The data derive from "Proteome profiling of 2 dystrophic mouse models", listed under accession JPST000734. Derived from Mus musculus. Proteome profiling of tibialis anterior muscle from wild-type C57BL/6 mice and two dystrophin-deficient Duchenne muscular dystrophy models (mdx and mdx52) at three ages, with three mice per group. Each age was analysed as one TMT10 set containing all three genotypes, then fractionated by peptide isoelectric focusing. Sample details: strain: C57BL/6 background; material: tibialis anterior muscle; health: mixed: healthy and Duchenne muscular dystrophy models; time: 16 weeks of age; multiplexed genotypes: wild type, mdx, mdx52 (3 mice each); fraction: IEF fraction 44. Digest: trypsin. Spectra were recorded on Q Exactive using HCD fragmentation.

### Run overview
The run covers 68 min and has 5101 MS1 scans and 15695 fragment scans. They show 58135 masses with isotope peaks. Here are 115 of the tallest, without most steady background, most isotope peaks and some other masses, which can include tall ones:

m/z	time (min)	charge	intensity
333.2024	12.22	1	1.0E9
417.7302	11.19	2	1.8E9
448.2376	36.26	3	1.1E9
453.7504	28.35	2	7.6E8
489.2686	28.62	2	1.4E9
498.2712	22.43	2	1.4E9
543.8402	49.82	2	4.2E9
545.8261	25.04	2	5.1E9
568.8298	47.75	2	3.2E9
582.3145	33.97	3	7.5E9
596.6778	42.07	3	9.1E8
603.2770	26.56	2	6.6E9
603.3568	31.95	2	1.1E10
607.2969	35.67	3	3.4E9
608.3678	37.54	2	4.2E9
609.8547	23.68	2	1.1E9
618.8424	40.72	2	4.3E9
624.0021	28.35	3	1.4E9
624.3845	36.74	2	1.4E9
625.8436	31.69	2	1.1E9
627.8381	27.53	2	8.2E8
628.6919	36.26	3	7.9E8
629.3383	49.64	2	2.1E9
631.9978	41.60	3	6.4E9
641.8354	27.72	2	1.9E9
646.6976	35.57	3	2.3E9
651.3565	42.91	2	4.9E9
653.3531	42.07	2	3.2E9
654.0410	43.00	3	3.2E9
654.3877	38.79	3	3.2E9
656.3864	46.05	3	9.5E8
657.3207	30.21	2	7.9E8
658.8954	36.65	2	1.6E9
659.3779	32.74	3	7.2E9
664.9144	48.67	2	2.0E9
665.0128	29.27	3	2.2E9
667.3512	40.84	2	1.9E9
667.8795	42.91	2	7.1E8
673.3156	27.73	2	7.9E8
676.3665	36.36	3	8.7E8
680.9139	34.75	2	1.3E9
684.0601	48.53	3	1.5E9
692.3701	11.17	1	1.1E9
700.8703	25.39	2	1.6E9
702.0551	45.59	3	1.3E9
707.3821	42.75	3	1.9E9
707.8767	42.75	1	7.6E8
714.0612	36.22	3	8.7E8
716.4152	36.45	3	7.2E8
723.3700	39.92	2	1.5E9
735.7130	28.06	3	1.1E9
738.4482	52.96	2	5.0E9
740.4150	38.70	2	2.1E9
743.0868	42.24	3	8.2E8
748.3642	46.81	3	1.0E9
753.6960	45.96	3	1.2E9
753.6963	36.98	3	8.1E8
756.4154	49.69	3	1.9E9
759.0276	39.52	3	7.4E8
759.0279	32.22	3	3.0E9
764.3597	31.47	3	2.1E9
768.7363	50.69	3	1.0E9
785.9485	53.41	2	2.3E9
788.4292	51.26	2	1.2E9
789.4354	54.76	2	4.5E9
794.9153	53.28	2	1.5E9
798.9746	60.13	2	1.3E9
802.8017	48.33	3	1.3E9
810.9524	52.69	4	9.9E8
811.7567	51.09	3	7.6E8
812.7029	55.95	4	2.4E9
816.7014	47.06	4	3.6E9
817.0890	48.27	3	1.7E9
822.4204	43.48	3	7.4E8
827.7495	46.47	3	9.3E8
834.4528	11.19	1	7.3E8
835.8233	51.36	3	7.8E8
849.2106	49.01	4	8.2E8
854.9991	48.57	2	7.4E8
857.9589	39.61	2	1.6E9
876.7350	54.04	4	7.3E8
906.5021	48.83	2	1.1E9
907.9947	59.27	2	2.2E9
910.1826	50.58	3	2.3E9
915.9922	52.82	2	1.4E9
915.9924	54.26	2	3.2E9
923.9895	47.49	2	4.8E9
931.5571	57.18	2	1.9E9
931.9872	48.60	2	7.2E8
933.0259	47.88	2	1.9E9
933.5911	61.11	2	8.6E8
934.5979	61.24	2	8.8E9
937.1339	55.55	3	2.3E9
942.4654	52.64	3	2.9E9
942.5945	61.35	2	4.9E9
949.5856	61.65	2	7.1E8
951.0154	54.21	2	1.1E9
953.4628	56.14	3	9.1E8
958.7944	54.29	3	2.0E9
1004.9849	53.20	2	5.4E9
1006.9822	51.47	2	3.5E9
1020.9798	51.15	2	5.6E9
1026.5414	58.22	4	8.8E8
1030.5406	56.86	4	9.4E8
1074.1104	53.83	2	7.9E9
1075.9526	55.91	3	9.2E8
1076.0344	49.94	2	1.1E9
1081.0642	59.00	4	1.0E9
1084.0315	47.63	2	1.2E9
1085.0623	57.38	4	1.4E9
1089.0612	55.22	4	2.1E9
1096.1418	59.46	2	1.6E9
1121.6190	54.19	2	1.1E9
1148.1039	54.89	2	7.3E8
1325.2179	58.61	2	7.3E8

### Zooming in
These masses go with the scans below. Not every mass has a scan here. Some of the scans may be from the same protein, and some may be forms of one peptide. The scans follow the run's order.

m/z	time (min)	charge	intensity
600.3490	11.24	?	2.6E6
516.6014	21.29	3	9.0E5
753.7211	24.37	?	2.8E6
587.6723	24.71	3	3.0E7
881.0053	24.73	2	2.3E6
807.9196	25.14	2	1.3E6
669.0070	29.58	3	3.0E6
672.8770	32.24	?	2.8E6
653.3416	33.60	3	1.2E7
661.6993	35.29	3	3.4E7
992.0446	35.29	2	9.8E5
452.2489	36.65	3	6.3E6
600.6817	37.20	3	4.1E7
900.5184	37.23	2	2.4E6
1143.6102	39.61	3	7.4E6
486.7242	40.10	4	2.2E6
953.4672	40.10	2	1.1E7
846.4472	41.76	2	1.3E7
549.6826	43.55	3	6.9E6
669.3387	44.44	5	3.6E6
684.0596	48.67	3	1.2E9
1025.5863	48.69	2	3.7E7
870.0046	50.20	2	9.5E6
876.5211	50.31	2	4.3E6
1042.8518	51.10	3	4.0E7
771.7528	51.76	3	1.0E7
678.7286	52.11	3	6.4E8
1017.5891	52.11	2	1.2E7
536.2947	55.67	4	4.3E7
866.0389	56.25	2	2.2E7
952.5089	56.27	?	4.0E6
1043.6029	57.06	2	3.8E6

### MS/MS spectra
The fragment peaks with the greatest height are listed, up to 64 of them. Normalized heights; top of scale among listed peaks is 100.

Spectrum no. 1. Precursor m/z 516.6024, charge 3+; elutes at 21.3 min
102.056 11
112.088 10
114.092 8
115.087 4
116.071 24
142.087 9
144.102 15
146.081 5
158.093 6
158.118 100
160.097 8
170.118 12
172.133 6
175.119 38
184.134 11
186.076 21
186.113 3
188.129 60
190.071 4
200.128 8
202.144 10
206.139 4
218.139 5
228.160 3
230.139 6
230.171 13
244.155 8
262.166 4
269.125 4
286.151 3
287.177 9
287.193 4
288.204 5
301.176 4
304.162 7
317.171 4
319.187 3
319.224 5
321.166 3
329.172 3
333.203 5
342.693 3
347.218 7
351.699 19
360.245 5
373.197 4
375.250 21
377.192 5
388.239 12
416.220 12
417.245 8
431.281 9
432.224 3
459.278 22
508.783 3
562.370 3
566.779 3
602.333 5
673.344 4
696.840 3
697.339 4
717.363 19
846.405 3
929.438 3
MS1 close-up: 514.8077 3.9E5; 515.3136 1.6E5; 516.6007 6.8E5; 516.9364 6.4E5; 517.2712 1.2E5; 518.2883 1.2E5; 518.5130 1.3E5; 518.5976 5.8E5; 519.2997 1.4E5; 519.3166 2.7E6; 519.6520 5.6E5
Marked peaks:
| m/z | ion |
|---|---|
| 102.056 | imm. E |
| 112.088 | imm. R-NH3 |
| 158.093 | y1-NH3 |
| 175.119 | y1 |
| 230.171 | whole tag |
| 286.151 | y2-H2O |
| 287.177 | y4^2 |
| 287.193 | b1 |
| 304.162 | y2 |
| 342.693 | y5-H2O^2 |
| 351.699 | y5^2 |
| 360.245 | a2 |
| 388.239 | b2 |
| 416.220 | y6^2 |
| 417.245 | y3 |
| 431.281 | a3 |
| 459.278 | b3 |
| 602.333 | b4 |
| 717.363 | b5 |
| 846.405 | b6 |
| 929.438 | y7-NH3 |
First choice: [TMT6plex]-GTAE[Methyl]DEERLER, fairly high, 90%
Source protein: Carnosine N-methyltransferase (Carnmt1, Q80UY1)

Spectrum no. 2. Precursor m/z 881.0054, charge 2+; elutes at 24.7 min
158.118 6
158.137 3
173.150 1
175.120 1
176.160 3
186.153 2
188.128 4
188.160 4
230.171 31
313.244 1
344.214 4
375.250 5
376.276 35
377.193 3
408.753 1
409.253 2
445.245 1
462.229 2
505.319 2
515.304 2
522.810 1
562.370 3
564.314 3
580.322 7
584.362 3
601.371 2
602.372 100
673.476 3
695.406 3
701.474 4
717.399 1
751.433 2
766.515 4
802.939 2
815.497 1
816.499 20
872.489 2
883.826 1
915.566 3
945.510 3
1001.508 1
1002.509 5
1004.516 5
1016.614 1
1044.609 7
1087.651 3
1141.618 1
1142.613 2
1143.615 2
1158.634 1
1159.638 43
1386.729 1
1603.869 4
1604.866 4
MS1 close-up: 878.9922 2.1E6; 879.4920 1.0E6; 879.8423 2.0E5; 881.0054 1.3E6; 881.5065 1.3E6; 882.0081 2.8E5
Marked peaks:
| m/z | ion |
|---|---|
| 230.171 | whole tag |
| 344.214 | b1 |
| 376.276 | y1 |
| 505.319 | y2 |
| 522.810 | b5^2 |
| 580.322 | b6^2 |
| 584.362 | y3-H2O |
| 602.372 | y3 |
| 673.476 | a2 |
| 701.474 | b2 |
| 717.399 | y4 |
| 816.499 | b3 |
| 872.489 | p-NH3^2 |
| 915.566 | b4 |
| 945.510 | y6 |
| 1016.614 | a5 |
| 1044.609 | b5 |
| 1141.618 | b6-H2O |
| 1142.613 | b6-NH3 |
| 1143.615 | b6-NH3 M+1 |
| 1159.638 | b6 |
First choice: [TMT6plex]-NK[TMT6plex]DVEDPEK[TMT6plex], high, 99%
Source protein: Electron transfer flavoprotein regulatory factor 1 (Etfrf1, Q91V16)

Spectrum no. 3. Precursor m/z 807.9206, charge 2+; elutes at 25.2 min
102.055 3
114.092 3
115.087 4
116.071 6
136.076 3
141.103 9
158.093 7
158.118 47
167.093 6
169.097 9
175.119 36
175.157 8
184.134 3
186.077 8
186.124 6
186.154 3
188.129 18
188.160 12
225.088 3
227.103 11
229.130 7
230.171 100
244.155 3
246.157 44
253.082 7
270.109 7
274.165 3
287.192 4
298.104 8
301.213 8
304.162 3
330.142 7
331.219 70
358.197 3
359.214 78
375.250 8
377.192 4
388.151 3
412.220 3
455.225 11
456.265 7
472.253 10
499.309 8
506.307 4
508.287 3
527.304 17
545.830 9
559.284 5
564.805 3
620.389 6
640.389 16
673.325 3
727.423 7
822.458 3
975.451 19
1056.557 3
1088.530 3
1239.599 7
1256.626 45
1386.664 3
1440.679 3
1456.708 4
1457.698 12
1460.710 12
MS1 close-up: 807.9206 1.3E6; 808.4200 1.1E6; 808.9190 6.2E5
Marked peaks:
| m/z | ion |
|---|---|
| 102.055 | imm. E |
| 141.103 | int. PA-CO |
| 158.093 | y1-NH3 |
| 169.097 | int. PA |
| 175.119 | y1 |
| 227.103 | int. PE |
| 229.130 | y2-NH3 |
| 230.171 | whole tag |
| 246.157 | y2 |
| 330.142 | int. SQN |
| 331.219 | a1 |
| 359.214 | b1 |
| 455.225 | y4-NH3 |
| 456.265 | b2 |
| 472.253 | y4 |
| 499.309 | a3 |
| 527.304 | b3 |
| 559.284 | y5 |
| 640.389 | b4 |
| 673.325 | y6 |
| 727.423 | b5 |
| 975.451 | y9 |
| 1056.557 | b8 |
| 1088.530 | y10 |
| 1239.599 | y12-NH3 |
| 1256.626 | y12 |
First choice: [TMT6plex]-EPAISSQNSPEAR, high, 99%
Source protein: Transcription elongation factor A protein 1 (Tcea1, P10711)

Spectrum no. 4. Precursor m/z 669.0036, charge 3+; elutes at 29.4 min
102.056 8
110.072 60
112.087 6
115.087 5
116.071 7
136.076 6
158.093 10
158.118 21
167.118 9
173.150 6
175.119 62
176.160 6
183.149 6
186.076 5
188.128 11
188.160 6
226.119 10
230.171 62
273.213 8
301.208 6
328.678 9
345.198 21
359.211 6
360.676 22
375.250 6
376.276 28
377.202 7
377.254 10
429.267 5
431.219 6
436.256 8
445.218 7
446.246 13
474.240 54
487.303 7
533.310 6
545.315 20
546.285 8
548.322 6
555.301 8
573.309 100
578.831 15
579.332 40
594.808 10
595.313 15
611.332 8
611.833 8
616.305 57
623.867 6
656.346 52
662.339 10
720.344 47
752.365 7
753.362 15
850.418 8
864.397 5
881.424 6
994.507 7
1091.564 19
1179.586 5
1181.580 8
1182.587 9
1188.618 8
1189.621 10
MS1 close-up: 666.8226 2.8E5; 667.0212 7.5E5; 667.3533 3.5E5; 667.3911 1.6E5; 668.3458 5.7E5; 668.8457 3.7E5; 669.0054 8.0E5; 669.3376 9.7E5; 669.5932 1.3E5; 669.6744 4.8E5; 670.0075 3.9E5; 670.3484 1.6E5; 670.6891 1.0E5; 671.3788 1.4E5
Marked peaks:
| m/z | ion |
|---|---|
| 102.056 | imm. E |
| 110.072 | imm. H |
| 112.087 | imm. R-NH3 |
| 158.093 | y1-NH3 |
| 175.119 | y1 |
| 226.119 | int. PQ |
| 230.171 | whole tag |
| 345.198 | b1 |
| 436.256 | int. PPLQ |
| 446.246 | a2 |
| 474.240 | b2 |
| 533.310 | int. PPPLQ |
| 545.315 | a3 |
| 546.285 | y9^2 |
| 555.301 | b3-H2O |
| 573.309 | b3 |
| 594.808 | y10^2 |
| 595.313 | y10^2 M+1 |
| 616.305 | y5 |
| 656.346 | b4-CH4SO |
| 720.344 | b4 |
| 753.362 | y6 |
| 864.397 | y7-NH3 |
| 881.424 | y7 |
| 994.507 | y8 |
| 1091.564 | y9 |
| 1188.618 | y10 |
| 1189.621 | y10 M+1 |
First choice: [TMT6plex]-DEVM[Oxidation]PPPLQHPQTDR, high, 99%
Source protein: Striatin-interacting protein 1 (Strip1, Q8C079)

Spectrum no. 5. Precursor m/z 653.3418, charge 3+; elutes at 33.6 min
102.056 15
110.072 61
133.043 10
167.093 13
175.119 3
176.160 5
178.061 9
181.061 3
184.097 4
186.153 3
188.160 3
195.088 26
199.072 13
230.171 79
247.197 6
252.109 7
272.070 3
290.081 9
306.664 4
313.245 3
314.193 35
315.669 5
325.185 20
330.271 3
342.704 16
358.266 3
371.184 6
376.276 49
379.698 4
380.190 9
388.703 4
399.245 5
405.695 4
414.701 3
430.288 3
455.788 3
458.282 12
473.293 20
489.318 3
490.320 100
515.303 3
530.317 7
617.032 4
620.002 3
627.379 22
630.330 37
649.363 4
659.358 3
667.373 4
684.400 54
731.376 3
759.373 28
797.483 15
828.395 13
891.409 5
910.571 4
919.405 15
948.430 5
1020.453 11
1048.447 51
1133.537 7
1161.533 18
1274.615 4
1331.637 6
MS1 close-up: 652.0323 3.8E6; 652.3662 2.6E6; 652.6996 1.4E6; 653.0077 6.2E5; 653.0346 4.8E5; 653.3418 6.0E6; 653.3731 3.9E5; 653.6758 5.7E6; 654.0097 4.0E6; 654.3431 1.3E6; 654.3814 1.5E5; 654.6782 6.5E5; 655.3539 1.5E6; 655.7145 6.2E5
Marked peaks:
| m/z | ion |
|---|---|
| 102.056 | imm. E |
| 110.072 | imm. H |
| 133.043 | imm. C(cam) |
| 167.093 | int. GH-CO |
| 195.088 | int. GH |
| 230.171 | whole tag |
| 252.109 | int. HN |
| 272.070 | int. EC[Carbamidomethyl]-H2O |
| 290.081 | int. EC[Carbamidomethyl] |
| 306.664 | b3-H2O^2 |
| 314.193 | y3^2 |
| 315.669 | b3^2 |
| 342.704 | y4^2 |
| 358.266 | y1-H2O |
| 371.184 | b4-H2O^2 |
| 376.276 | y1 |
| 380.190 | b4^2 |
| 399.245 | y5^2 |
| 430.288 | a1 |
| 455.788 | y6^2 |
| 458.282 | b1 |
| 473.293 | y2-NH3 |
| 490.320 | y2 |
| 515.303 | b2 |
| 627.379 | y3 |
| 630.330 | b3 |
| 667.373 | y4-NH3 |
| 684.400 | y4 |
| 731.376 | a4 |
| 759.373 | b4 |
| 797.483 | y5 |
| 891.409 | a5 |
| 910.571 | y6 |
| 919.405 | b5 |
| 1020.453 | a6 |
| 1048.447 | b6 |
| 1133.537 | a7 |
| 1161.533 | b7 |
| 1274.615 | b8 |
| 1331.637 | b9 |
First choice: [TMT6plex]-K[Succinyl]GDEC[Carbamidomethyl]ELLGHNK[TMT6plex], fairly high, 90%
Source protein: Elongation factor Tu, mitochondrial (Tufm, Q8BFR5)

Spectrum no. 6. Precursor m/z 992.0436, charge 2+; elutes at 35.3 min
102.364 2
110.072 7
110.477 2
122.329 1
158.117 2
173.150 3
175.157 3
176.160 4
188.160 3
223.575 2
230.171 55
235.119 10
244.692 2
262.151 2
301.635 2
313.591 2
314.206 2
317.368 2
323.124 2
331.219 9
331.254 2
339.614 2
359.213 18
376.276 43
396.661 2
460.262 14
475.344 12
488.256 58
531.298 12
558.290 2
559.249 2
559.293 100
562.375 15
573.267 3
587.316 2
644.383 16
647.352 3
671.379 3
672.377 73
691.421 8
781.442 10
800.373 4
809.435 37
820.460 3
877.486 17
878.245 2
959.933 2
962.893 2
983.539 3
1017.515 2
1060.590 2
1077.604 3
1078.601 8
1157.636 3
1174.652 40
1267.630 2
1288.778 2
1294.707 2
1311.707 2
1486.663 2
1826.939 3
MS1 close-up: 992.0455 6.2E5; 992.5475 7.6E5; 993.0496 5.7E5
Marked peaks:
| m/z | ion |
|---|---|
| 110.072 | imm. H |
| 230.171 | whole tag |
| 235.119 | int. HP |
| 331.219 | a1 |
| 359.213 | b1 |
| 376.276 | y1 |
| 460.262 | a2 |
| 475.344 | y2 |
| 488.256 | b2 |
| 531.298 | a3 |
| 559.293 | b3 |
| 562.375 | y3 |
| 644.383 | a4 |
| 647.352 | y10-H2O^2 |
| 672.377 | b4 |
| 691.421 | y4 |
| 781.442 | a5 |
| 809.435 | b5 |
| 820.460 | y5 |
| 877.486 | y6 |
| 983.539 | p-NH3^2 |
| 1077.604 | y8 |
| 1157.636 | y9-NH3 |
| 1174.652 | y9 |
| 1311.707 | y10 |
First choice: [TMT6plex]-EEAIHPSLGEESVK[TMT6plex], high, 99%
Source protein: Nestin (Nes, Q6P5H2)

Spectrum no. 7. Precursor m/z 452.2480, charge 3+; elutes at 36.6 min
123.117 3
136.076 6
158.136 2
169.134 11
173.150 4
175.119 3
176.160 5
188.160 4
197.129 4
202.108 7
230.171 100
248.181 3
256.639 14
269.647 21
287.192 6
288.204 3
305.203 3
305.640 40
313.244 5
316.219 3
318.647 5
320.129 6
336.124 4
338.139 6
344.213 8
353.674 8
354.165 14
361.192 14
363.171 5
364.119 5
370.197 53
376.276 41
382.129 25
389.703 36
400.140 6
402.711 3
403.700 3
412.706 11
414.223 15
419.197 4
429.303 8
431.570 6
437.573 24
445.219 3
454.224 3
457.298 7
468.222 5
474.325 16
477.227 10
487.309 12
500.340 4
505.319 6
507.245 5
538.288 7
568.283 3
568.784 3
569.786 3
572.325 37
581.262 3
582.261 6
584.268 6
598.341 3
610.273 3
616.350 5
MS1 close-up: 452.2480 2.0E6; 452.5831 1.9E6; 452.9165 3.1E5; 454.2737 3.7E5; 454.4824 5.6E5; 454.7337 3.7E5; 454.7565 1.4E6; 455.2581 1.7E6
Marked peaks: nothing assigned
First choice: not identified

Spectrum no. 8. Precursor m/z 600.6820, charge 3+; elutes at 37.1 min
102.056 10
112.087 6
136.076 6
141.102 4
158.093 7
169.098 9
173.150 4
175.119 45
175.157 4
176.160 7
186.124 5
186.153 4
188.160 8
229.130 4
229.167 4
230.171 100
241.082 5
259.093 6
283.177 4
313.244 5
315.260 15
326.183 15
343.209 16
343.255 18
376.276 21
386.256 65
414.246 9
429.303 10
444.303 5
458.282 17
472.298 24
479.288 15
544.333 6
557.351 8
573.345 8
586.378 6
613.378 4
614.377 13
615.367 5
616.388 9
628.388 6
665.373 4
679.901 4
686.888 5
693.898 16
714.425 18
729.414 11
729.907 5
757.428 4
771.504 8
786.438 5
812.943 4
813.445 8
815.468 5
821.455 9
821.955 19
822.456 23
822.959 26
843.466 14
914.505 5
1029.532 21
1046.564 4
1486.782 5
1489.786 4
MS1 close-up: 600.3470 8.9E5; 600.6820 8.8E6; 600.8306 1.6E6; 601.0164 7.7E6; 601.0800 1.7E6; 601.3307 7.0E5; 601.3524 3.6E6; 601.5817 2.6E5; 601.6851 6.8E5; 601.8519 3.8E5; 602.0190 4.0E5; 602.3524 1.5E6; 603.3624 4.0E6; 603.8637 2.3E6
Marked peaks:
| m/z | ion |
|---|---|
| 102.056 | imm. E |
| 112.087 | imm. R-NH3 |
| 141.102 | int. AP-CO |
| 158.093 | y1-NH3 |
| 169.098 | int. AP |
| 175.119 | y1 |
| 229.130 | y2-NH3 |
| 230.171 | whole tag |
| 241.082 | int. EE-H2O |
| 259.093 | int. EE |
| 315.260 | a1 |
| 326.183 | y3-NH3 |
| 343.209 | y3 |
| 343.255 | b1 |
| 386.256 | y5^2 |
| 414.246 | y4 |
| 429.303 | int. K[TMT6plex]A |
| 444.303 | a2 |
| 472.298 | b2 |
| 479.288 | y7^2 |
| 544.333 | int. ADK[TMT6plex] |
| 573.345 | a3 |
| 615.367 | int. ADK[TMT6plex]A |
| 693.898 | b8^2 |
| 714.425 | b4 |
| 729.414 | b9^2 |
| 771.504 | y5 |
| 815.468 | a5 |
| 843.466 | b5 |
| 914.505 | b6 |
| 1029.532 | b7 |
First choice: [TMT6plex]-LEEIEADK[TMT6plex]APAR, high, 99%
Source protein: ATP-binding cassette sub-family F member 3 (Abcf3, Q8K268)

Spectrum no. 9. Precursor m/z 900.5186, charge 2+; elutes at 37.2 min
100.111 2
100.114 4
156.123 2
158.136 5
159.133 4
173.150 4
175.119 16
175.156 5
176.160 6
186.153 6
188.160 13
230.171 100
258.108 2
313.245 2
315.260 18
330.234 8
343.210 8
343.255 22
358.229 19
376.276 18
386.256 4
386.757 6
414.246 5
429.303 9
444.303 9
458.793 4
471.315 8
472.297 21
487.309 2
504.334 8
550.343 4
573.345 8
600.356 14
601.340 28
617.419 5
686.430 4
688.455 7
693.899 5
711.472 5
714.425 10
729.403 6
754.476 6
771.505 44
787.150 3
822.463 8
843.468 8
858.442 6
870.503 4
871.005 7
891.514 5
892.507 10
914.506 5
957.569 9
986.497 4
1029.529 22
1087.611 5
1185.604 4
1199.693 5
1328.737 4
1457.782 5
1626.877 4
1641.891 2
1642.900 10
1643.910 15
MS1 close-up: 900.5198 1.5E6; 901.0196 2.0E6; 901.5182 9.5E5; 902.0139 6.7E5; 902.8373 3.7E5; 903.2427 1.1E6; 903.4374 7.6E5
The same neutral mass as scan 8, at another charge and at about the same time. Recurring here: scan 8's b5, b6, b7, b8^2, y1, y3, y4 and y5.
Marked peaks:
| m/z | ion |
|---|---|
| 175.119 | y1 |
| 230.171 | whole tag |
| 315.260 | a1 |
| 343.210 | y3 |
| 343.255 | b1 |
| 414.246 | y4 |
| 429.303 | int. K[TMT6plex]A |
| 444.303 | a2 |
| 472.297 | b2 |
| 573.345 | a3 |
| 600.356 | y9^2 |
| 601.340 | b3 |
| 686.430 | a4 |
| 693.899 | b8^2 |
| 714.425 | b4 |
| 754.476 | y5-NH3 |
| 771.505 | y5 |
| 843.468 | b5 |
| 891.514 | p-H2O^2 |
| 914.506 | b6 |
| 957.569 | y7 |
| 1029.529 | b7 |
| 1199.693 | y9 |
| 1328.737 | y10 |
| 1457.782 | y11 |
First choice: [TMT6plex]-LEEIEADK[TMT6plex]APAR, high, 99%
Source protein: ATP-binding cassette sub-family F member 3 (Abcf3, Q8K268)
Apparently also in the isolation window: [TMT6plex]-QLEEEQQALQK[TMT6plex], charge 2, m/z 901.51; its peaks: y1 376.276, b2 471.315, y2 504.334, y3 617.419, y4 688.455, b4 729.403, b5 858.442, b6 986.497, b8 1185.604

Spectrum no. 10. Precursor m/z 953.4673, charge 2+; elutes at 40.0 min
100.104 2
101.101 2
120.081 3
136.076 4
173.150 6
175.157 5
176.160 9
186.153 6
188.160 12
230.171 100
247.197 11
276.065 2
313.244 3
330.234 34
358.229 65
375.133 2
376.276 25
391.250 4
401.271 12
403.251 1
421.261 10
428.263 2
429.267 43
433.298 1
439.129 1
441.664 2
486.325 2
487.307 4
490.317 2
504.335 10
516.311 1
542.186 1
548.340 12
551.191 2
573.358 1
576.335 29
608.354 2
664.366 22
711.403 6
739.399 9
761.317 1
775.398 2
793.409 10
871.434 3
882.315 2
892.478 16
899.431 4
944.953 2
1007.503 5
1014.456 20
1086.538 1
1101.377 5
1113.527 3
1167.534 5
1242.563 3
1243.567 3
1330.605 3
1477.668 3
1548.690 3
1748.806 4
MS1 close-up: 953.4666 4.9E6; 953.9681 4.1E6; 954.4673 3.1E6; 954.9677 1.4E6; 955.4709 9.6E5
Marked peaks:
| m/z | ion |
|---|---|
| 120.081 | imm. F |
| 136.076 | imm. Y |
| 230.171 | whole tag |
| 276.065 | int. C[Carbamidomethyl]D |
| 330.234 | a1 |
| 358.229 | b1 |
| 375.133 | int. C[Carbamidomethyl]DV |
| 376.276 | y1 |
| 401.271 | a2 |
| 429.267 | b2 |
| 439.129 | int. YC[Carbamidomethyl]D |
| 486.325 | y2-H2O |
| 487.307 | y2-NH3 |
| 504.335 | y2 |
| 548.340 | a3 |
| 576.335 | b3 |
| 664.366 | y3 |
| 711.403 | a4 |
| 739.399 | b4 |
| 775.398 | y4-H2O |
| 793.409 | y4 |
| 871.434 | a5 |
| 892.478 | y5 |
| 899.431 | b5 |
| 944.953 | p-NH3^2 |
| 1007.503 | y6 |
| 1014.456 | b6 |
| 1113.527 | b7 |
| 1167.534 | y7 |
| 1242.563 | b8 |
| 1243.567 | b8 M+1 |
| 1330.605 | y8 |
| 1477.668 | y9 |
First choice: [TMT6plex]-QAFYC[Carbamidomethyl]DVEC[Carbamidomethyl]QK[TMT6plex], high, 99%
Source protein: N-lysine methyltransferase SMYD2 (Smyd2, Q8R5A0)

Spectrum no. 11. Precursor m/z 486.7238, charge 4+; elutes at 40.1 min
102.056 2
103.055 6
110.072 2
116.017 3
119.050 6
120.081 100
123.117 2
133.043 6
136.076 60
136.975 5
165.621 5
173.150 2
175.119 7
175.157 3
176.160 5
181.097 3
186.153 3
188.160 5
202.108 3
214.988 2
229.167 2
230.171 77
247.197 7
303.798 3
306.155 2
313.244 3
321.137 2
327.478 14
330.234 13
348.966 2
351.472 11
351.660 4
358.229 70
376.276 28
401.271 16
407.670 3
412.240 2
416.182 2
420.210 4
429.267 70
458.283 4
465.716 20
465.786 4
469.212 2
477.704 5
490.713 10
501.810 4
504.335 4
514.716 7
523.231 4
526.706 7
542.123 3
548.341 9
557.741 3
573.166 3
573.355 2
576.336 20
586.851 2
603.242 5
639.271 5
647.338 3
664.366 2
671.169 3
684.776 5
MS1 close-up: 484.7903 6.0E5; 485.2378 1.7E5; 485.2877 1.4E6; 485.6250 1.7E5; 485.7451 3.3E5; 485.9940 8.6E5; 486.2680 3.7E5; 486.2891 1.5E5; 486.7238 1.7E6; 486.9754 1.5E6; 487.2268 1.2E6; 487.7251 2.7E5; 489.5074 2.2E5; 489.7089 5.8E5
Relative to scan 10, this peptide measures about 37.95 Da heavier. Recurring here: that scan's b1, b2, b3, y1, y2 and y3.
Marked peaks:
| m/z | ion |
|---|---|
| 120.081 | imm. F |
| 133.043 | imm. C(cam) |
| 136.076 | imm. Y |
| 230.171 | whole tag |
| 330.234 | a1 |
| 358.229 | b1 |
| 376.276 | y1 |
| 401.271 | a2 |
| 407.670 | y4-NH3^2 |
| 412.240 | b2-NH3 |
| 416.182 | y4^2 |
| 429.267 | b2 |
| 465.716 | y5^2 |
| 504.335 | y2 |
| 514.716 | y6-NH3^2 |
| 523.231 | y6^2 |
| 542.123 | int. C[Carbamidomethyl]DVE[Cation:Ca] |
| 548.341 | a3 |
| 576.336 | b3 |
| 603.242 | y7^2 |
| 647.338 | y3-NH3 |
| 664.366 | y3 |
| 684.776 | y8^2 |
First choice: [TMT6plex]-QAFYC[Carbamidomethyl]DVEC[Carbamidomethyl]QK[TMT6plex] with a calcium ion in place of two protons (+37.947 Da) (unlocalised), fairly high, 90%
Source protein: N-lysine methyltransferase SMYD2 (Smyd2, Q8R5A0)

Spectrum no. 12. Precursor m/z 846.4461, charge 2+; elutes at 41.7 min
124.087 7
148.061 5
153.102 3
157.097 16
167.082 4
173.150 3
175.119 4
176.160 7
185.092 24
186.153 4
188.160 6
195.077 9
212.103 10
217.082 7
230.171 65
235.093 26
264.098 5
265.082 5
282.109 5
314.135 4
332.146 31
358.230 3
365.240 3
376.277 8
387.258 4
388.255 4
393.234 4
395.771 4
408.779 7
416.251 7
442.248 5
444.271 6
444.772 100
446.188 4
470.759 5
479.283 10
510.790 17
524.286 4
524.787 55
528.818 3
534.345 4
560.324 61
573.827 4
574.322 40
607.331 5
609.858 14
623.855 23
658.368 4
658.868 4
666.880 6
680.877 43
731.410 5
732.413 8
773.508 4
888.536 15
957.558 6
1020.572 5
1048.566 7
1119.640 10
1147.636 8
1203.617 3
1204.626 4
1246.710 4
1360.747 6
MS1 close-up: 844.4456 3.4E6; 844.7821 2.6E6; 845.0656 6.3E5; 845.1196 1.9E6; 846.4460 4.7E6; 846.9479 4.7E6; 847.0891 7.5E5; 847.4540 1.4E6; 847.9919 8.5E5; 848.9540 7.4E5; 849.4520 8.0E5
Marked peaks:
| m/z | ion |
|---|---|
| 148.061 | y1 |
| 217.082 | y2-H2O |
| 230.171 | whole tag |
| 235.093 | y2 |
| 314.135 | y3-H2O |
| 332.146 | y3 |
| 388.255 | a1 |
| 416.251 | b1 |
| 446.188 | y4 |
| 574.322 | b5^2 |
| 623.855 | b6^2 |
| 680.877 | b7^2 |
| 773.508 | b2 |
| 888.536 | b3 |
| 1020.572 | a4 |
| 1048.566 | b4 |
| 1119.640 | a5 |
| 1147.636 | b5 |
| 1246.710 | b6 |
| 1360.747 | b7 |
First choice: [TMT6plex]-WK[TMT6plex]DC[Carbamidomethyl]VVNPSE, high, 99%
Source protein: Threonine synthase-like 2 (Thnsl2, Q80W22)

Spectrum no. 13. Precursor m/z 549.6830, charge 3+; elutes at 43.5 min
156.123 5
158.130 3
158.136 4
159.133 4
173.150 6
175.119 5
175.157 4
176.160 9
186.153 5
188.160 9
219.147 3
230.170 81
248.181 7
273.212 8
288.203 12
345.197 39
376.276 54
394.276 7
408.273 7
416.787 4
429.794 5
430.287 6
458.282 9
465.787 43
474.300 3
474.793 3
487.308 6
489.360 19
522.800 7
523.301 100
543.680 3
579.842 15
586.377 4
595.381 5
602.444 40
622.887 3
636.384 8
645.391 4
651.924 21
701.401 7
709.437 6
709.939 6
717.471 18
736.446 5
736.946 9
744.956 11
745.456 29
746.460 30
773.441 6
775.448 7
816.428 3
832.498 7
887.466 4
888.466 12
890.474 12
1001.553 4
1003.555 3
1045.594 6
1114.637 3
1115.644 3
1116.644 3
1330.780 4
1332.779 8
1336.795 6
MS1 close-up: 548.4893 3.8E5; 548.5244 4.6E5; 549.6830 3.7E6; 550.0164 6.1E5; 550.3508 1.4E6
Marked peaks:
| m/z | ion |
|---|---|
| 230.170 | whole tag |
| 345.197 | b1 |
| 376.276 | y1 |
| 408.273 | b3^2 |
| 430.287 | a2 |
| 458.282 | b2 |
| 465.787 | b4^2 |
| 489.360 | y2 |
| 523.301 | b5^2 |
| 543.680 | p-H2O^3 |
| 579.842 | b6^2 |
| 586.377 | y6-H2O^2 |
| 595.381 | y6^2 |
| 602.444 | y3 |
| 636.384 | b7^2 |
| 651.924 | y7^2 |
| 701.401 | int. LK[TMT6plex]DD |
| 717.471 | y4 |
| 832.498 | y5 |
| 1045.594 | b5 |
First choice: [TMT6plex]-DLK[TMT6plex]DDLIK[TMT6plex], high, 99%
Source protein: CDK2-associated and cullin domain-containing protein 1 (Cacul1, Q8R0X2)

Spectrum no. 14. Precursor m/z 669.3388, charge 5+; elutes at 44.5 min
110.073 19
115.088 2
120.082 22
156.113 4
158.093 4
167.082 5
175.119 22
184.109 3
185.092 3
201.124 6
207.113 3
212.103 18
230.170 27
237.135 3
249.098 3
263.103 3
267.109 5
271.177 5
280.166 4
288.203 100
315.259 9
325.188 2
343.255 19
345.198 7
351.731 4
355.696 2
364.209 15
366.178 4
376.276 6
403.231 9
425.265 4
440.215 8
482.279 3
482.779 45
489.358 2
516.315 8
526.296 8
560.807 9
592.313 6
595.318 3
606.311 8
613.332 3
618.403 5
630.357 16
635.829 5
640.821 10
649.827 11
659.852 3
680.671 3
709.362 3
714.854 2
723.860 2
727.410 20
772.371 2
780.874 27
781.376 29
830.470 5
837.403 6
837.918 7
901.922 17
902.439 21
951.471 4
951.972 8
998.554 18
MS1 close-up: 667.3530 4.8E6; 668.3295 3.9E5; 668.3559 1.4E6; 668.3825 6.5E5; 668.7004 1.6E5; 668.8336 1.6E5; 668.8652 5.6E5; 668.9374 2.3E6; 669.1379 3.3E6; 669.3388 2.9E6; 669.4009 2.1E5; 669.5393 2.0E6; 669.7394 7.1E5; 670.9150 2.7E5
Marked peaks:
| m/z | ion |
|---|---|
| 110.073 | imm. H |
| 120.082 | imm. F |
| 158.093 | y1-NH3 |
| 175.119 | y1 |
| 184.109 | int. PN-CO |
| 212.103 | int. PN |
| 230.170 | whole tag |
| 237.135 | int. VH |
| 249.098 | int. HE-H2O |
| 263.103 | int. FD |
| 267.109 | int. HE |
| 271.177 | y2-NH3 |
| 288.203 | y2 |
| 325.188 | int. PNI |
| 345.198 | b1 |
| 351.731 | b2^2 |
| 355.696 | y6-NH3^2 |
| 364.209 | y6^2 |
| 366.178 | int. EVH |
| 403.231 | y3 |
| 425.265 | b3^2 |
| 440.215 | int. PNID |
| 482.779 | b4^2 |
| 516.315 | y4 |
| 526.296 | b5^2 |
| 606.311 | b6^2 |
| 613.332 | y5-NH3 |
| 630.357 | y5 |
| 640.821 | b7-H2O^2 |
| 649.827 | b7^2 |
| 714.854 | b8-NH3^2 |
| 727.410 | y6 |
| 780.874 | b9^2 |
| 781.376 | b9^2 M+1 |
| 951.471 | b12^2 |
| 951.972 | b12^2 M+1 |
First choice: [TMT6plex]-DK[TMT6plex]FDSC[Carbamidomethyl]SFDLEVHESTGTTPNIDIR picked at isotope +1, fairly high, 90%
Source protein: Myosin-binding protein C, slow-type (Mybpc1, A0A571BEN1)

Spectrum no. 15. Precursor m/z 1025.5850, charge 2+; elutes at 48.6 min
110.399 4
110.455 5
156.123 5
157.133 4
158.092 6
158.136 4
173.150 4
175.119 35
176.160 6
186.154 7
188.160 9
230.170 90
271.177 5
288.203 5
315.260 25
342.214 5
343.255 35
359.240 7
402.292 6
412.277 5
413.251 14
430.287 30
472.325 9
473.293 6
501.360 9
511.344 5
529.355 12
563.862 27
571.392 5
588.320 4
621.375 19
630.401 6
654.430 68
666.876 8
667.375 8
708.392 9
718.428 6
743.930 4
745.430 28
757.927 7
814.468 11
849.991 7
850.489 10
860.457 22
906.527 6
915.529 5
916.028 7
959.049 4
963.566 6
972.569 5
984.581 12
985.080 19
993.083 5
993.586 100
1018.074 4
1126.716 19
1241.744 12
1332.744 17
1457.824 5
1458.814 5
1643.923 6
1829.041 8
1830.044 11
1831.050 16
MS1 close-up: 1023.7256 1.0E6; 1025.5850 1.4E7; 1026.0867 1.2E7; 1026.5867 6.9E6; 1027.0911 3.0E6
Marked peaks:
| m/z | ion |
|---|---|
| 158.092 | y1-NH3 |
| 175.119 | y1 |
| 230.170 | whole tag |
| 271.177 | y2-NH3 |
| 288.203 | y2 |
| 315.260 | a1 |
| 342.214 | y3-NH3 |
| 343.255 | b1 |
| 359.240 | y3 |
| 402.292 | a2 |
| 412.277 | b2-H2O |
| 430.287 | b2 |
| 472.325 | y4 |
| 501.360 | a3 |
| 511.344 | b3-H2O |
| 529.355 | b3 |
| 571.392 | y5 |
| 588.320 | int. DDK[TMT6plex] |
| 630.401 | b4 |
| 654.430 | y6-CH4SO |
| 666.876 | b8^2 |
| 667.375 | b8^2 M+1 |
| 718.428 | y6 |
| 745.430 | b5 |
| 860.457 | b6 |
| 993.586 | p-CH4SO^2 |
| 1126.716 | y8-CH4SO |
| 1241.744 | y9-CH4SO |
| 1332.744 | b8 |
| 1457.824 | y11-CH4SO |
| 1458.814 | y11-CH4SO M+1 |
| 1643.923 | y13-CH4SO |
First choice: [TMT6plex]-LSVTDDK[TMT6plex]DM[Oxidation]VLALR, high, 99%
Source protein: Nebulin (Neb, A0A571BF58)

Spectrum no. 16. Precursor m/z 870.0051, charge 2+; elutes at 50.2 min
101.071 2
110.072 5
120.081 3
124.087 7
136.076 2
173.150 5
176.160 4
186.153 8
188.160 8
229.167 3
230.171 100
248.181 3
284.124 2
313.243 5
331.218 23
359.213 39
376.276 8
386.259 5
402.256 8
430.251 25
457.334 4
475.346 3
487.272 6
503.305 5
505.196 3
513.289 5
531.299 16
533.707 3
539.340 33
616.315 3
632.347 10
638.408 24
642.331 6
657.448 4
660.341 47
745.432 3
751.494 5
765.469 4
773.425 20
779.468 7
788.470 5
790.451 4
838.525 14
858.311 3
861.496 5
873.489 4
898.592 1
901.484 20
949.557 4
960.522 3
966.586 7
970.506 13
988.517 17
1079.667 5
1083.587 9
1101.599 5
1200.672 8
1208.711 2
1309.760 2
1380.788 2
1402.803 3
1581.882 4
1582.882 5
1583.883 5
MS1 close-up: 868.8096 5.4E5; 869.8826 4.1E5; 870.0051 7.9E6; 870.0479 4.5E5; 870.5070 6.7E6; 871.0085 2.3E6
Marked peaks:
| m/z | ion |
|---|---|
| 101.071 | imm. Q |
| 136.076 | imm. Y |
| 230.171 | whole tag |
| 331.218 | a1 |
| 359.213 | b1 |
| 402.256 | a2 |
| 430.251 | b2 |
| 457.334 | int. VK[TMT6plex] |
| 503.305 | a3 |
| 513.289 | b3-H2O |
| 531.299 | b3 |
| 539.340 | y2 |
| 632.347 | a4 |
| 638.408 | y3 |
| 642.331 | b4-H2O |
| 657.448 | int. SIVK[TMT6plex] |
| 660.341 | b4 |
| 745.432 | a5 |
| 751.494 | y4 |
| 773.425 | b5 |
| 779.468 | b10^2 |
| 838.525 | y5 |
| 861.496 | p-NH3^2 |
| 873.489 | a6 |
| 901.484 | b6 |
| 949.557 | y6-NH3 |
| 960.522 | a7 |
| 966.586 | y6 |
| 970.506 | b7-H2O |
| 988.517 | b7 |
| 1079.667 | y7 |
| 1083.587 | b8-H2O |
| 1101.599 | b8 |
| 1200.672 | b9 |
| 1208.711 | y8 |
| 1309.760 | y9 |
| 1380.788 | y10 |
First choice: [TMT6plex]-EATELQSIVK[TMT6plex]Y, high, 99%
Source protein: Nebulin (Neb, A0A571BF58)

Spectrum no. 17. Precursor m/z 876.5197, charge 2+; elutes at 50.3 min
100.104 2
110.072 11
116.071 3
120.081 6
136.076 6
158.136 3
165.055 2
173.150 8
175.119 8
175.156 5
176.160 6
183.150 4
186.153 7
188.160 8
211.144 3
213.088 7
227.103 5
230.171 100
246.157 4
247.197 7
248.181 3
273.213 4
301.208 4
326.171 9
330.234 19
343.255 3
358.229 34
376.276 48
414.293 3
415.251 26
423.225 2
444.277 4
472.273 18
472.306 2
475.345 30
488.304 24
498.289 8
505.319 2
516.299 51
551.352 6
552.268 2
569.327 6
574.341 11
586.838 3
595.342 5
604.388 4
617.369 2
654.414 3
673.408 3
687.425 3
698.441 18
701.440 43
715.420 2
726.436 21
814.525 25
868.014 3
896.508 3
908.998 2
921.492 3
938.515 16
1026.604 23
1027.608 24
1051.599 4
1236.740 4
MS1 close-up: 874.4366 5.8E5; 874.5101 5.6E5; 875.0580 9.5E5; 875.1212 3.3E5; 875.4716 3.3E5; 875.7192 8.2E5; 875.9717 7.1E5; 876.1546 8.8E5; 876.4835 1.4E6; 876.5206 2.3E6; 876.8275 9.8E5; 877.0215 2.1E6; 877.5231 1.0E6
Marked peaks:
| m/z | ion |
|---|---|
| 183.150 | int. PI-CO |
| 211.144 | int. PI |
| 213.088 | int. PD |
| 227.103 | int. PE |
| 230.171 | whole tag |
| 326.171 | int. IPD |
| 330.234 | a1 |
| 358.229 | b1 |
| 376.276 | y1 |
| 415.251 | b2 |
| 423.225 | int. PIPD |
| 475.345 | y2 |
| 488.304 | a3 |
| 498.289 | b3-H2O |
| 516.299 | b3 |
| 552.268 | int. PDLPE |
| 595.342 | b4-H2O |
| 604.388 | y3 |
| 698.441 | a5 |
| 701.440 | y4 |
| 726.436 | b5 |
| 814.525 | y5 |
| 868.014 | p-NH3^2 |
| 921.492 | b7-NH3 |
| 938.515 | b7 |
| 1026.604 | y7 |
| 1027.608 | y7 M+1 |
| 1051.599 | b8 |
| 1236.740 | y9 |
First choice: [TMT6plex]-QGTPIPDLPEVK[TMT6plex], high, 99%
Source protein: Nebulin (Neb, A0A571BF58)

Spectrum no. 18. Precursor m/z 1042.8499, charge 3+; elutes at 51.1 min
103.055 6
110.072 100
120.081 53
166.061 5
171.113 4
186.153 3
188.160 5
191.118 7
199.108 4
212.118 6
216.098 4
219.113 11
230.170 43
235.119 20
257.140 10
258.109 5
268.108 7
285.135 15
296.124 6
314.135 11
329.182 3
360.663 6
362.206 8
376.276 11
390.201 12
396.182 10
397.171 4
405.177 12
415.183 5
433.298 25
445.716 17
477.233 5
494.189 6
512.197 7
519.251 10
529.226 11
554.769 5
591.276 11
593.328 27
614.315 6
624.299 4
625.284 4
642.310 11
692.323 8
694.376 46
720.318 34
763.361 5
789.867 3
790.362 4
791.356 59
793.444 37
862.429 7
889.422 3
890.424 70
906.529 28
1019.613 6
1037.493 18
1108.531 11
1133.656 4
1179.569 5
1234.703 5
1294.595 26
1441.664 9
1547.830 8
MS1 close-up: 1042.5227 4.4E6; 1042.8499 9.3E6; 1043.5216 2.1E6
Marked peaks: nothing assigned
First choice: no confident match

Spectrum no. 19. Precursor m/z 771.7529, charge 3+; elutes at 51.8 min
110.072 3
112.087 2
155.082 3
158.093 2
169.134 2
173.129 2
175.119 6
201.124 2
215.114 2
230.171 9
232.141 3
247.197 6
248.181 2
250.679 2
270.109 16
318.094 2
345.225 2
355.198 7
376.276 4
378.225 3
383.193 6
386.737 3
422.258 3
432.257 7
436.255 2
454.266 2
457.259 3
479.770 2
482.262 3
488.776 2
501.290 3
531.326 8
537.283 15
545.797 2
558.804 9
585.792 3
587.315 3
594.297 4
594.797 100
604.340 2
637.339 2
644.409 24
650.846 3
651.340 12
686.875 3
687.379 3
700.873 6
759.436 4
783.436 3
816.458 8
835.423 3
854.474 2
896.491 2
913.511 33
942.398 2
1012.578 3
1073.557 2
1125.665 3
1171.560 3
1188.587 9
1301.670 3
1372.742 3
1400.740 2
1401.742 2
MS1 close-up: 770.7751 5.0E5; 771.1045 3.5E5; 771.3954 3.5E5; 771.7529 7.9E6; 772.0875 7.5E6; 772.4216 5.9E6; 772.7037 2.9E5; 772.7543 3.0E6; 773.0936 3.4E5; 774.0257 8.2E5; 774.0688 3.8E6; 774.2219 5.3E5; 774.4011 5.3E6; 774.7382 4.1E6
Marked peaks:
| m/z | ion |
|---|---|
| 112.087 | imm. R-NH3 |
| 155.082 | int. PG |
| 158.093 | y1-NH3 |
| 173.129 | int. SI-CO |
| 175.119 | y1 |
| 201.124 | int. SI |
| 215.114 | y2-NH3 |
| 230.171 | whole tag |
| 232.141 | y2 |
| 270.109 | int. PGD |
| 318.094 | int. SDD |
| 345.225 | y3 |
| 355.198 | int. PVAS |
| 383.193 | int. PGDI |
| 432.257 | y4 |
| 436.255 | b5^2 |
| 457.259 | y9^2 |
| 479.770 | b6^2 |
| 482.262 | int. PGDIV |
| 531.326 | y5 |
| 537.283 | b7^2 |
| 585.792 | b8-H2O^2 |
| 587.315 | b2-NH3 |
| 594.797 | b8^2 |
| 604.340 | b2 |
| 644.409 | y6 |
| 651.340 | b9^2 |
| 700.873 | b10^2 |
| 759.436 | y7 |
| 783.436 | b4-NH3 |
| 816.458 | y8 |
| 835.423 | b13^2 |
| 854.474 | b5-NH3 |
| 896.491 | y9-NH3 |
| 913.511 | y9 |
| 1012.578 | y10 |
| 1073.557 | b7 |
| 1125.665 | y11 |
| 1171.560 | b8-NH3 |
| 1188.587 | b8 |
| 1301.670 | b9 |
| 1372.742 | a10 |
| 1400.740 | b10 |
| 1401.742 | b10 M+1 |
First choice: [TMT6plex]-W[Dioxidation]RPVASDDIVPGDIVSIGR, fairly high, 90%
Source protein: Endoplasmic reticulum transmembrane helix translocase (Atp13a1, Q9EPE9)

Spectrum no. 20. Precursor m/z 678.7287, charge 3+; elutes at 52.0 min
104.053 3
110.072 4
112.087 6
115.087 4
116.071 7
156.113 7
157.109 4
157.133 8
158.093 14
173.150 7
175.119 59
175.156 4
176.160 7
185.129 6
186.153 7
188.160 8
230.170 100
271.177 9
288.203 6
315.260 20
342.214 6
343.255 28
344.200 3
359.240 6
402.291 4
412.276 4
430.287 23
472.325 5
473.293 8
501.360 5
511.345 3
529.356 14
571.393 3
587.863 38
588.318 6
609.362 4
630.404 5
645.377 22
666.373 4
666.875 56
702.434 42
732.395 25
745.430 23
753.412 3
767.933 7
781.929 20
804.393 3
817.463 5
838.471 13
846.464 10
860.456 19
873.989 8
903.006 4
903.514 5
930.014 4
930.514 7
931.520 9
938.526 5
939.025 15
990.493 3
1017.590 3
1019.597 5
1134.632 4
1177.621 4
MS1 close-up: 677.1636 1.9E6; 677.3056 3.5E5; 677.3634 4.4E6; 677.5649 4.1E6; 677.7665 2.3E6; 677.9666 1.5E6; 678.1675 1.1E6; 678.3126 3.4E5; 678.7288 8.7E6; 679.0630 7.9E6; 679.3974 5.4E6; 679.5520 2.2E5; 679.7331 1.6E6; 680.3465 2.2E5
Compared with scan 15, this peptide measures about 15.99 Da lighter. Shared peaks include that scan's b5, b6, b8^2, y1, y2, y3, y4 and y5. Moved by the same mass: that scan's y6 to 702.434.
Marked peaks:
| m/z | ion |
|---|---|
| 104.053 | imm. M |
| 112.087 | imm. R-NH3 |
| 157.109 | y1-H2O |
| 157.133 | int. LA-CO |
| 158.093 | y1-NH3 |
| 175.119 | y1 |
| 185.129 | int. LA |
| 230.170 | whole tag |
| 271.177 | y2-NH3 |
| 288.203 | y2 |
| 315.260 | a1 |
| 342.214 | y3-NH3 |
| 343.255 | b1 |
| 344.200 | int. MVL |
| 359.240 | y3 |
| 402.291 | a2 |
| 412.276 | b2-H2O |
| 430.287 | b2 |
| 472.325 | y4 |
| 473.293 | int. DK[TMT6plex] |
| 501.360 | a3 |
| 511.345 | b3-H2O |
| 529.356 | b3 |
| 571.393 | y5 |
| 587.863 | y8^2 |
| 588.318 | int. DDK[TMT6plex] |
| 609.362 | b7^2 |
| 630.404 | b4 |
| 645.377 | y9^2 |
| 666.875 | b8^2 |
| 702.434 | y6 |
| 732.395 | b9^2 |
| 745.430 | b5 |
| 753.412 | y11^2 |
| 781.929 | b10^2 |
| 817.463 | y7 |
| 838.471 | b11^2 |
| 846.464 | y13^2 |
| 860.456 | b6 |
| 873.989 | b12^2 |
| 1017.590 | p^2 |
First choice: [TMT6plex]-LSVTDDK[TMT6plex]DMVLALR, high, 99%
Source protein: Nebulin (Neb, A0A571BF58)

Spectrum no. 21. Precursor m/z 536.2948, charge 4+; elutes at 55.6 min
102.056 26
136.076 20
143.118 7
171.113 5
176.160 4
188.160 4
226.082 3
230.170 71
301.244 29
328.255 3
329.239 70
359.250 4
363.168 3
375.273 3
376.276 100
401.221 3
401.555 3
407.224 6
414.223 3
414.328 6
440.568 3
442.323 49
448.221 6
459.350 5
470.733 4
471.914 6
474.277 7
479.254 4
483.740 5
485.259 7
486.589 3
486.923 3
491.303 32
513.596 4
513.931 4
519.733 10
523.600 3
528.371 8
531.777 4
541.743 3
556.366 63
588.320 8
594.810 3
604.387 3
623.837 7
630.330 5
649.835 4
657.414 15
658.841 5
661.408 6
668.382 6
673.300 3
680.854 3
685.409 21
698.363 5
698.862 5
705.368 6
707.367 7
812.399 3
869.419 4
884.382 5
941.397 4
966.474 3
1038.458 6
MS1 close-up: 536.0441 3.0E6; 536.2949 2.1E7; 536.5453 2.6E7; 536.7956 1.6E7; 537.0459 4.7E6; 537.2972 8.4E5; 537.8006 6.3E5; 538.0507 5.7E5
Marked peaks: nothing assigned
First choice: not identified

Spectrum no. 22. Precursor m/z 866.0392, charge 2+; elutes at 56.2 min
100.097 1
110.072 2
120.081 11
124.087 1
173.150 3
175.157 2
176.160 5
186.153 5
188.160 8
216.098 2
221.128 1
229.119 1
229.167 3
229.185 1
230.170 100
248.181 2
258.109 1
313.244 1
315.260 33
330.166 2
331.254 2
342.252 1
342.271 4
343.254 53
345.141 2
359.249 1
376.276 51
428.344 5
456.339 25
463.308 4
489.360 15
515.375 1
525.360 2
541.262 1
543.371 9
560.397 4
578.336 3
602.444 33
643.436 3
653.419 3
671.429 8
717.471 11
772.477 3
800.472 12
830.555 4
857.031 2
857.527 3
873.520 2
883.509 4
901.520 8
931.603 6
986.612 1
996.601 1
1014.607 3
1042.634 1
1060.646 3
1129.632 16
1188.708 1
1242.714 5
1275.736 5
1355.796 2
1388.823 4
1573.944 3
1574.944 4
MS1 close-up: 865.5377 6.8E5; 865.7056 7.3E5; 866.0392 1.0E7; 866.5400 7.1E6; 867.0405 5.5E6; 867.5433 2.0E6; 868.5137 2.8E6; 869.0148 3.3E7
Marked peaks:
| m/z | ion |
|---|---|
| 216.098 | int. SQ |
| 229.119 | int. ID |
| 230.170 | whole tag |
| 258.109 | int. QE |
| 315.260 | a1 |
| 330.166 | int. TID |
| 343.254 | b1 |
| 345.141 | int. SQE |
| 359.249 | y1-NH3 |
| 376.276 | y1 |
| 428.344 | a2 |
| 456.339 | b2 |
| 489.360 | y2 |
| 515.375 | a3 |
| 525.360 | b3-H2O |
| 543.371 | b3 |
| 602.444 | y3 |
| 643.436 | a4 |
| 653.419 | b4-H2O |
| 671.429 | b4 |
| 717.471 | y4 |
| 772.477 | a5 |
| 800.472 | b5 |
| 830.555 | y5 |
| 857.031 | p-H2O^2 |
| 857.527 | p-NH3^2 |
| 873.520 | a6 |
| 883.509 | b6-H2O |
| 901.520 | b6 |
| 931.603 | y6 |
| 986.612 | a7 |
| 996.601 | b7-H2O |
| 1014.607 | b7 |
| 1042.634 | y7-H2O |
| 1060.646 | y7 |
| 1129.632 | b8 |
| 1188.708 | y8 |
| 1242.714 | b9 |
| 1275.736 | y9 |
| 1355.796 | b10 |
| 1388.823 | y10 |
First choice: [TMT6plex]-IISQETIDLIK[TMT6plex], high, 99%
Source protein: Interferon-gamma-inducible GTPase Ifgga4 protein (F830016B08Rik, G3UWE2)

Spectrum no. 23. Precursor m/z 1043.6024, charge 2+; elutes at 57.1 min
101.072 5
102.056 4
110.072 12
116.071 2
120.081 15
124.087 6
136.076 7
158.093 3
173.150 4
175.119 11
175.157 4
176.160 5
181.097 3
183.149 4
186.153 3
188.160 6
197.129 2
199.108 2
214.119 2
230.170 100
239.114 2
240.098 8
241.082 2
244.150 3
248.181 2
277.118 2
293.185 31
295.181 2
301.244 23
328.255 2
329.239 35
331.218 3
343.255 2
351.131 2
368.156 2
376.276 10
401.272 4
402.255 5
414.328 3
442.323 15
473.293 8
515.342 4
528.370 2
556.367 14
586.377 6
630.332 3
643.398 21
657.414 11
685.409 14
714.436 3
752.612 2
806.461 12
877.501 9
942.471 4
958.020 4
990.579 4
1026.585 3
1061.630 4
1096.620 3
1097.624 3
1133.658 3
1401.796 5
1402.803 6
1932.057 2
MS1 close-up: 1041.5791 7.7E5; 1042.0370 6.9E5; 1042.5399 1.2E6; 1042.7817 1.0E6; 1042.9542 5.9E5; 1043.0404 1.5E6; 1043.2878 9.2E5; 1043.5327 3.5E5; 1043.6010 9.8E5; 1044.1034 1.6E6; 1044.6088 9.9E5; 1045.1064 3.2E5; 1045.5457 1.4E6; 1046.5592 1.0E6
Marked peaks:
| m/z | ion |
|---|---|
| 102.056 | imm. E |
| 136.076 | imm. Y |
| 214.119 | int. AAA |
| 230.170 | whole tag |
| 301.244 | a1 |
| 329.239 | b1 |
| 376.276 | y1 |
| 414.328 | a2 |
| 442.323 | b2 |
| 473.293 | y2 |
| 528.370 | a3 |
| 556.367 | b3 |
| 586.377 | y3 |
| 643.398 | y4 |
| 657.414 | a4 |
| 685.409 | b4 |
| 806.461 | y5 |
| 877.501 | y6 |
| 990.579 | y7 |
| 1061.630 | y8 |
| 1096.620 | b9 |
| 1097.624 | b9 M+1 |
| 1401.796 | y12 |
| 1402.803 | y12 M+1 |
First choice: [TMT6plex]-VINEPTAAALAYGLD[Dehydrated]K[TMT6plex], fairly high, 90%
Source protein: Stress-70 protein, mitochondrial (Hspa9, P38647)

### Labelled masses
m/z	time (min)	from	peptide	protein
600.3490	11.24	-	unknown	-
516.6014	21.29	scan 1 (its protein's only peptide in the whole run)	[TMT6plex]-GTAE[Methyl]DEERLER	Carnmt1 (rests on one peptide)
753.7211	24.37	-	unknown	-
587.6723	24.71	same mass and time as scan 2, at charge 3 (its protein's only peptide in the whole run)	[TMT6plex]-NK[TMT6plex]DVEDPEK[TMT6plex]	Etfrf1 (rests on one peptide)
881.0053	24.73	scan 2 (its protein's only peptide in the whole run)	[TMT6plex]-NK[TMT6plex]DVEDPEK[TMT6plex]	Etfrf1 (rests on one peptide)
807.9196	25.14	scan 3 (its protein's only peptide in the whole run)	[TMT6plex]-EPAISSQNSPEAR	Tcea1 (rests on one peptide)
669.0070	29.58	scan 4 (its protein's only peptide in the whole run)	[TMT6plex]-DEVM[Oxidation]PPPLQHPQTDR	Strip1 (rests on one peptide)
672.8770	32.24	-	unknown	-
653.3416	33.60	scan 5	[TMT6plex]-K[Succinyl]GDEC[Carbamidomethyl]ELLGHNK[TMT6plex]	Tufm
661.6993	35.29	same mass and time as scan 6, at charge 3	[TMT6plex]-EEAIHPSLGEESVK[TMT6plex]	Nes
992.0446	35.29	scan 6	[TMT6plex]-EEAIHPSLGEESVK[TMT6plex]	Nes
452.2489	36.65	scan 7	unknown	-
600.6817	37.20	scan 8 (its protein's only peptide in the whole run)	[TMT6plex]-LEEIEADK[TMT6plex]APAR	Abcf3 (rests on one peptide)
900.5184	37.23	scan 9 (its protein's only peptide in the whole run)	[TMT6plex]-LEEIEADK[TMT6plex]APAR	Abcf3 (rests on one peptide)
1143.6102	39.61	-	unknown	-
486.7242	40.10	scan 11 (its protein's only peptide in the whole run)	[TMT6plex]-QAFYC[Carbamidomethyl]DVEC[Carbamidomethyl]QK[TMT6plex] and a calcium ion in place of two protons (+37.947 Da), position not fixed by the fragments	Smyd2 (rests on one peptide)
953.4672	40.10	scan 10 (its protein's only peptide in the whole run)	[TMT6plex]-QAFYC[Carbamidomethyl]DVEC[Carbamidomethyl]QK[TMT6plex]	Smyd2 (rests on one peptide)
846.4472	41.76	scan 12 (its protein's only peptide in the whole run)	[TMT6plex]-WK[TMT6plex]DC[Carbamidomethyl]VVNPSE	Thnsl2 (rests on one peptide)
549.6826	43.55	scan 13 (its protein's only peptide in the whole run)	[TMT6plex]-DLK[TMT6plex]DDLIK[TMT6plex]	Cacul1 (rests on one peptide)
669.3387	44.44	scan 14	[TMT6plex]-DK[TMT6plex]FDSC[Carbamidomethyl]SFDLEVHESTGTTPNIDIR picked at isotope +1	Mybpc1
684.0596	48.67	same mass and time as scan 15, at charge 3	[TMT6plex]-LSVTDDK[TMT6plex]DM[Oxidation]VLALR	Neb
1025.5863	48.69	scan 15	[TMT6plex]-LSVTDDK[TMT6plex]DM[Oxidation]VLALR	Neb
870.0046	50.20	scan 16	[TMT6plex]-EATELQSIVK[TMT6plex]Y	Neb
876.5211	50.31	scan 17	[TMT6plex]-QGTPIPDLPEVK[TMT6plex]	Neb
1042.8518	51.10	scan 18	unknown	-
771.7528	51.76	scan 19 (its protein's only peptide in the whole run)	[TMT6plex]-W[Dioxidation]RPVASDDIVPGDIVSIGR	Atp13a1 (rests on one peptide)
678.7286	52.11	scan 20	[TMT6plex]-LSVTDDK[TMT6plex]DMVLALR	Neb
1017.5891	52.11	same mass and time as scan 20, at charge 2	[TMT6plex]-LSVTDDK[TMT6plex]DMVLALR	Neb
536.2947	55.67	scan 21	unknown	-
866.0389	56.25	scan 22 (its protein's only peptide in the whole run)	[TMT6plex]-IISQETIDLIK[TMT6plex]	Interferon-gamma-inducible GTPase Ifgga4 protein (G3UWE2) (rests on one peptide)
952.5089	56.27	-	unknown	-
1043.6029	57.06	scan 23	[TMT6plex]-VINEPTAAALAYGLD[Dehydrated]K[TMT6plex]	Hspa9

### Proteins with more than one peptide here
- Scans 15, 16, 17 and 20: 3 peptides of Nebulin (Neb, A0A571BF58). These scans cover residues 6353-6366, 6651-6661 and 6950-6961 of its 7523 residues.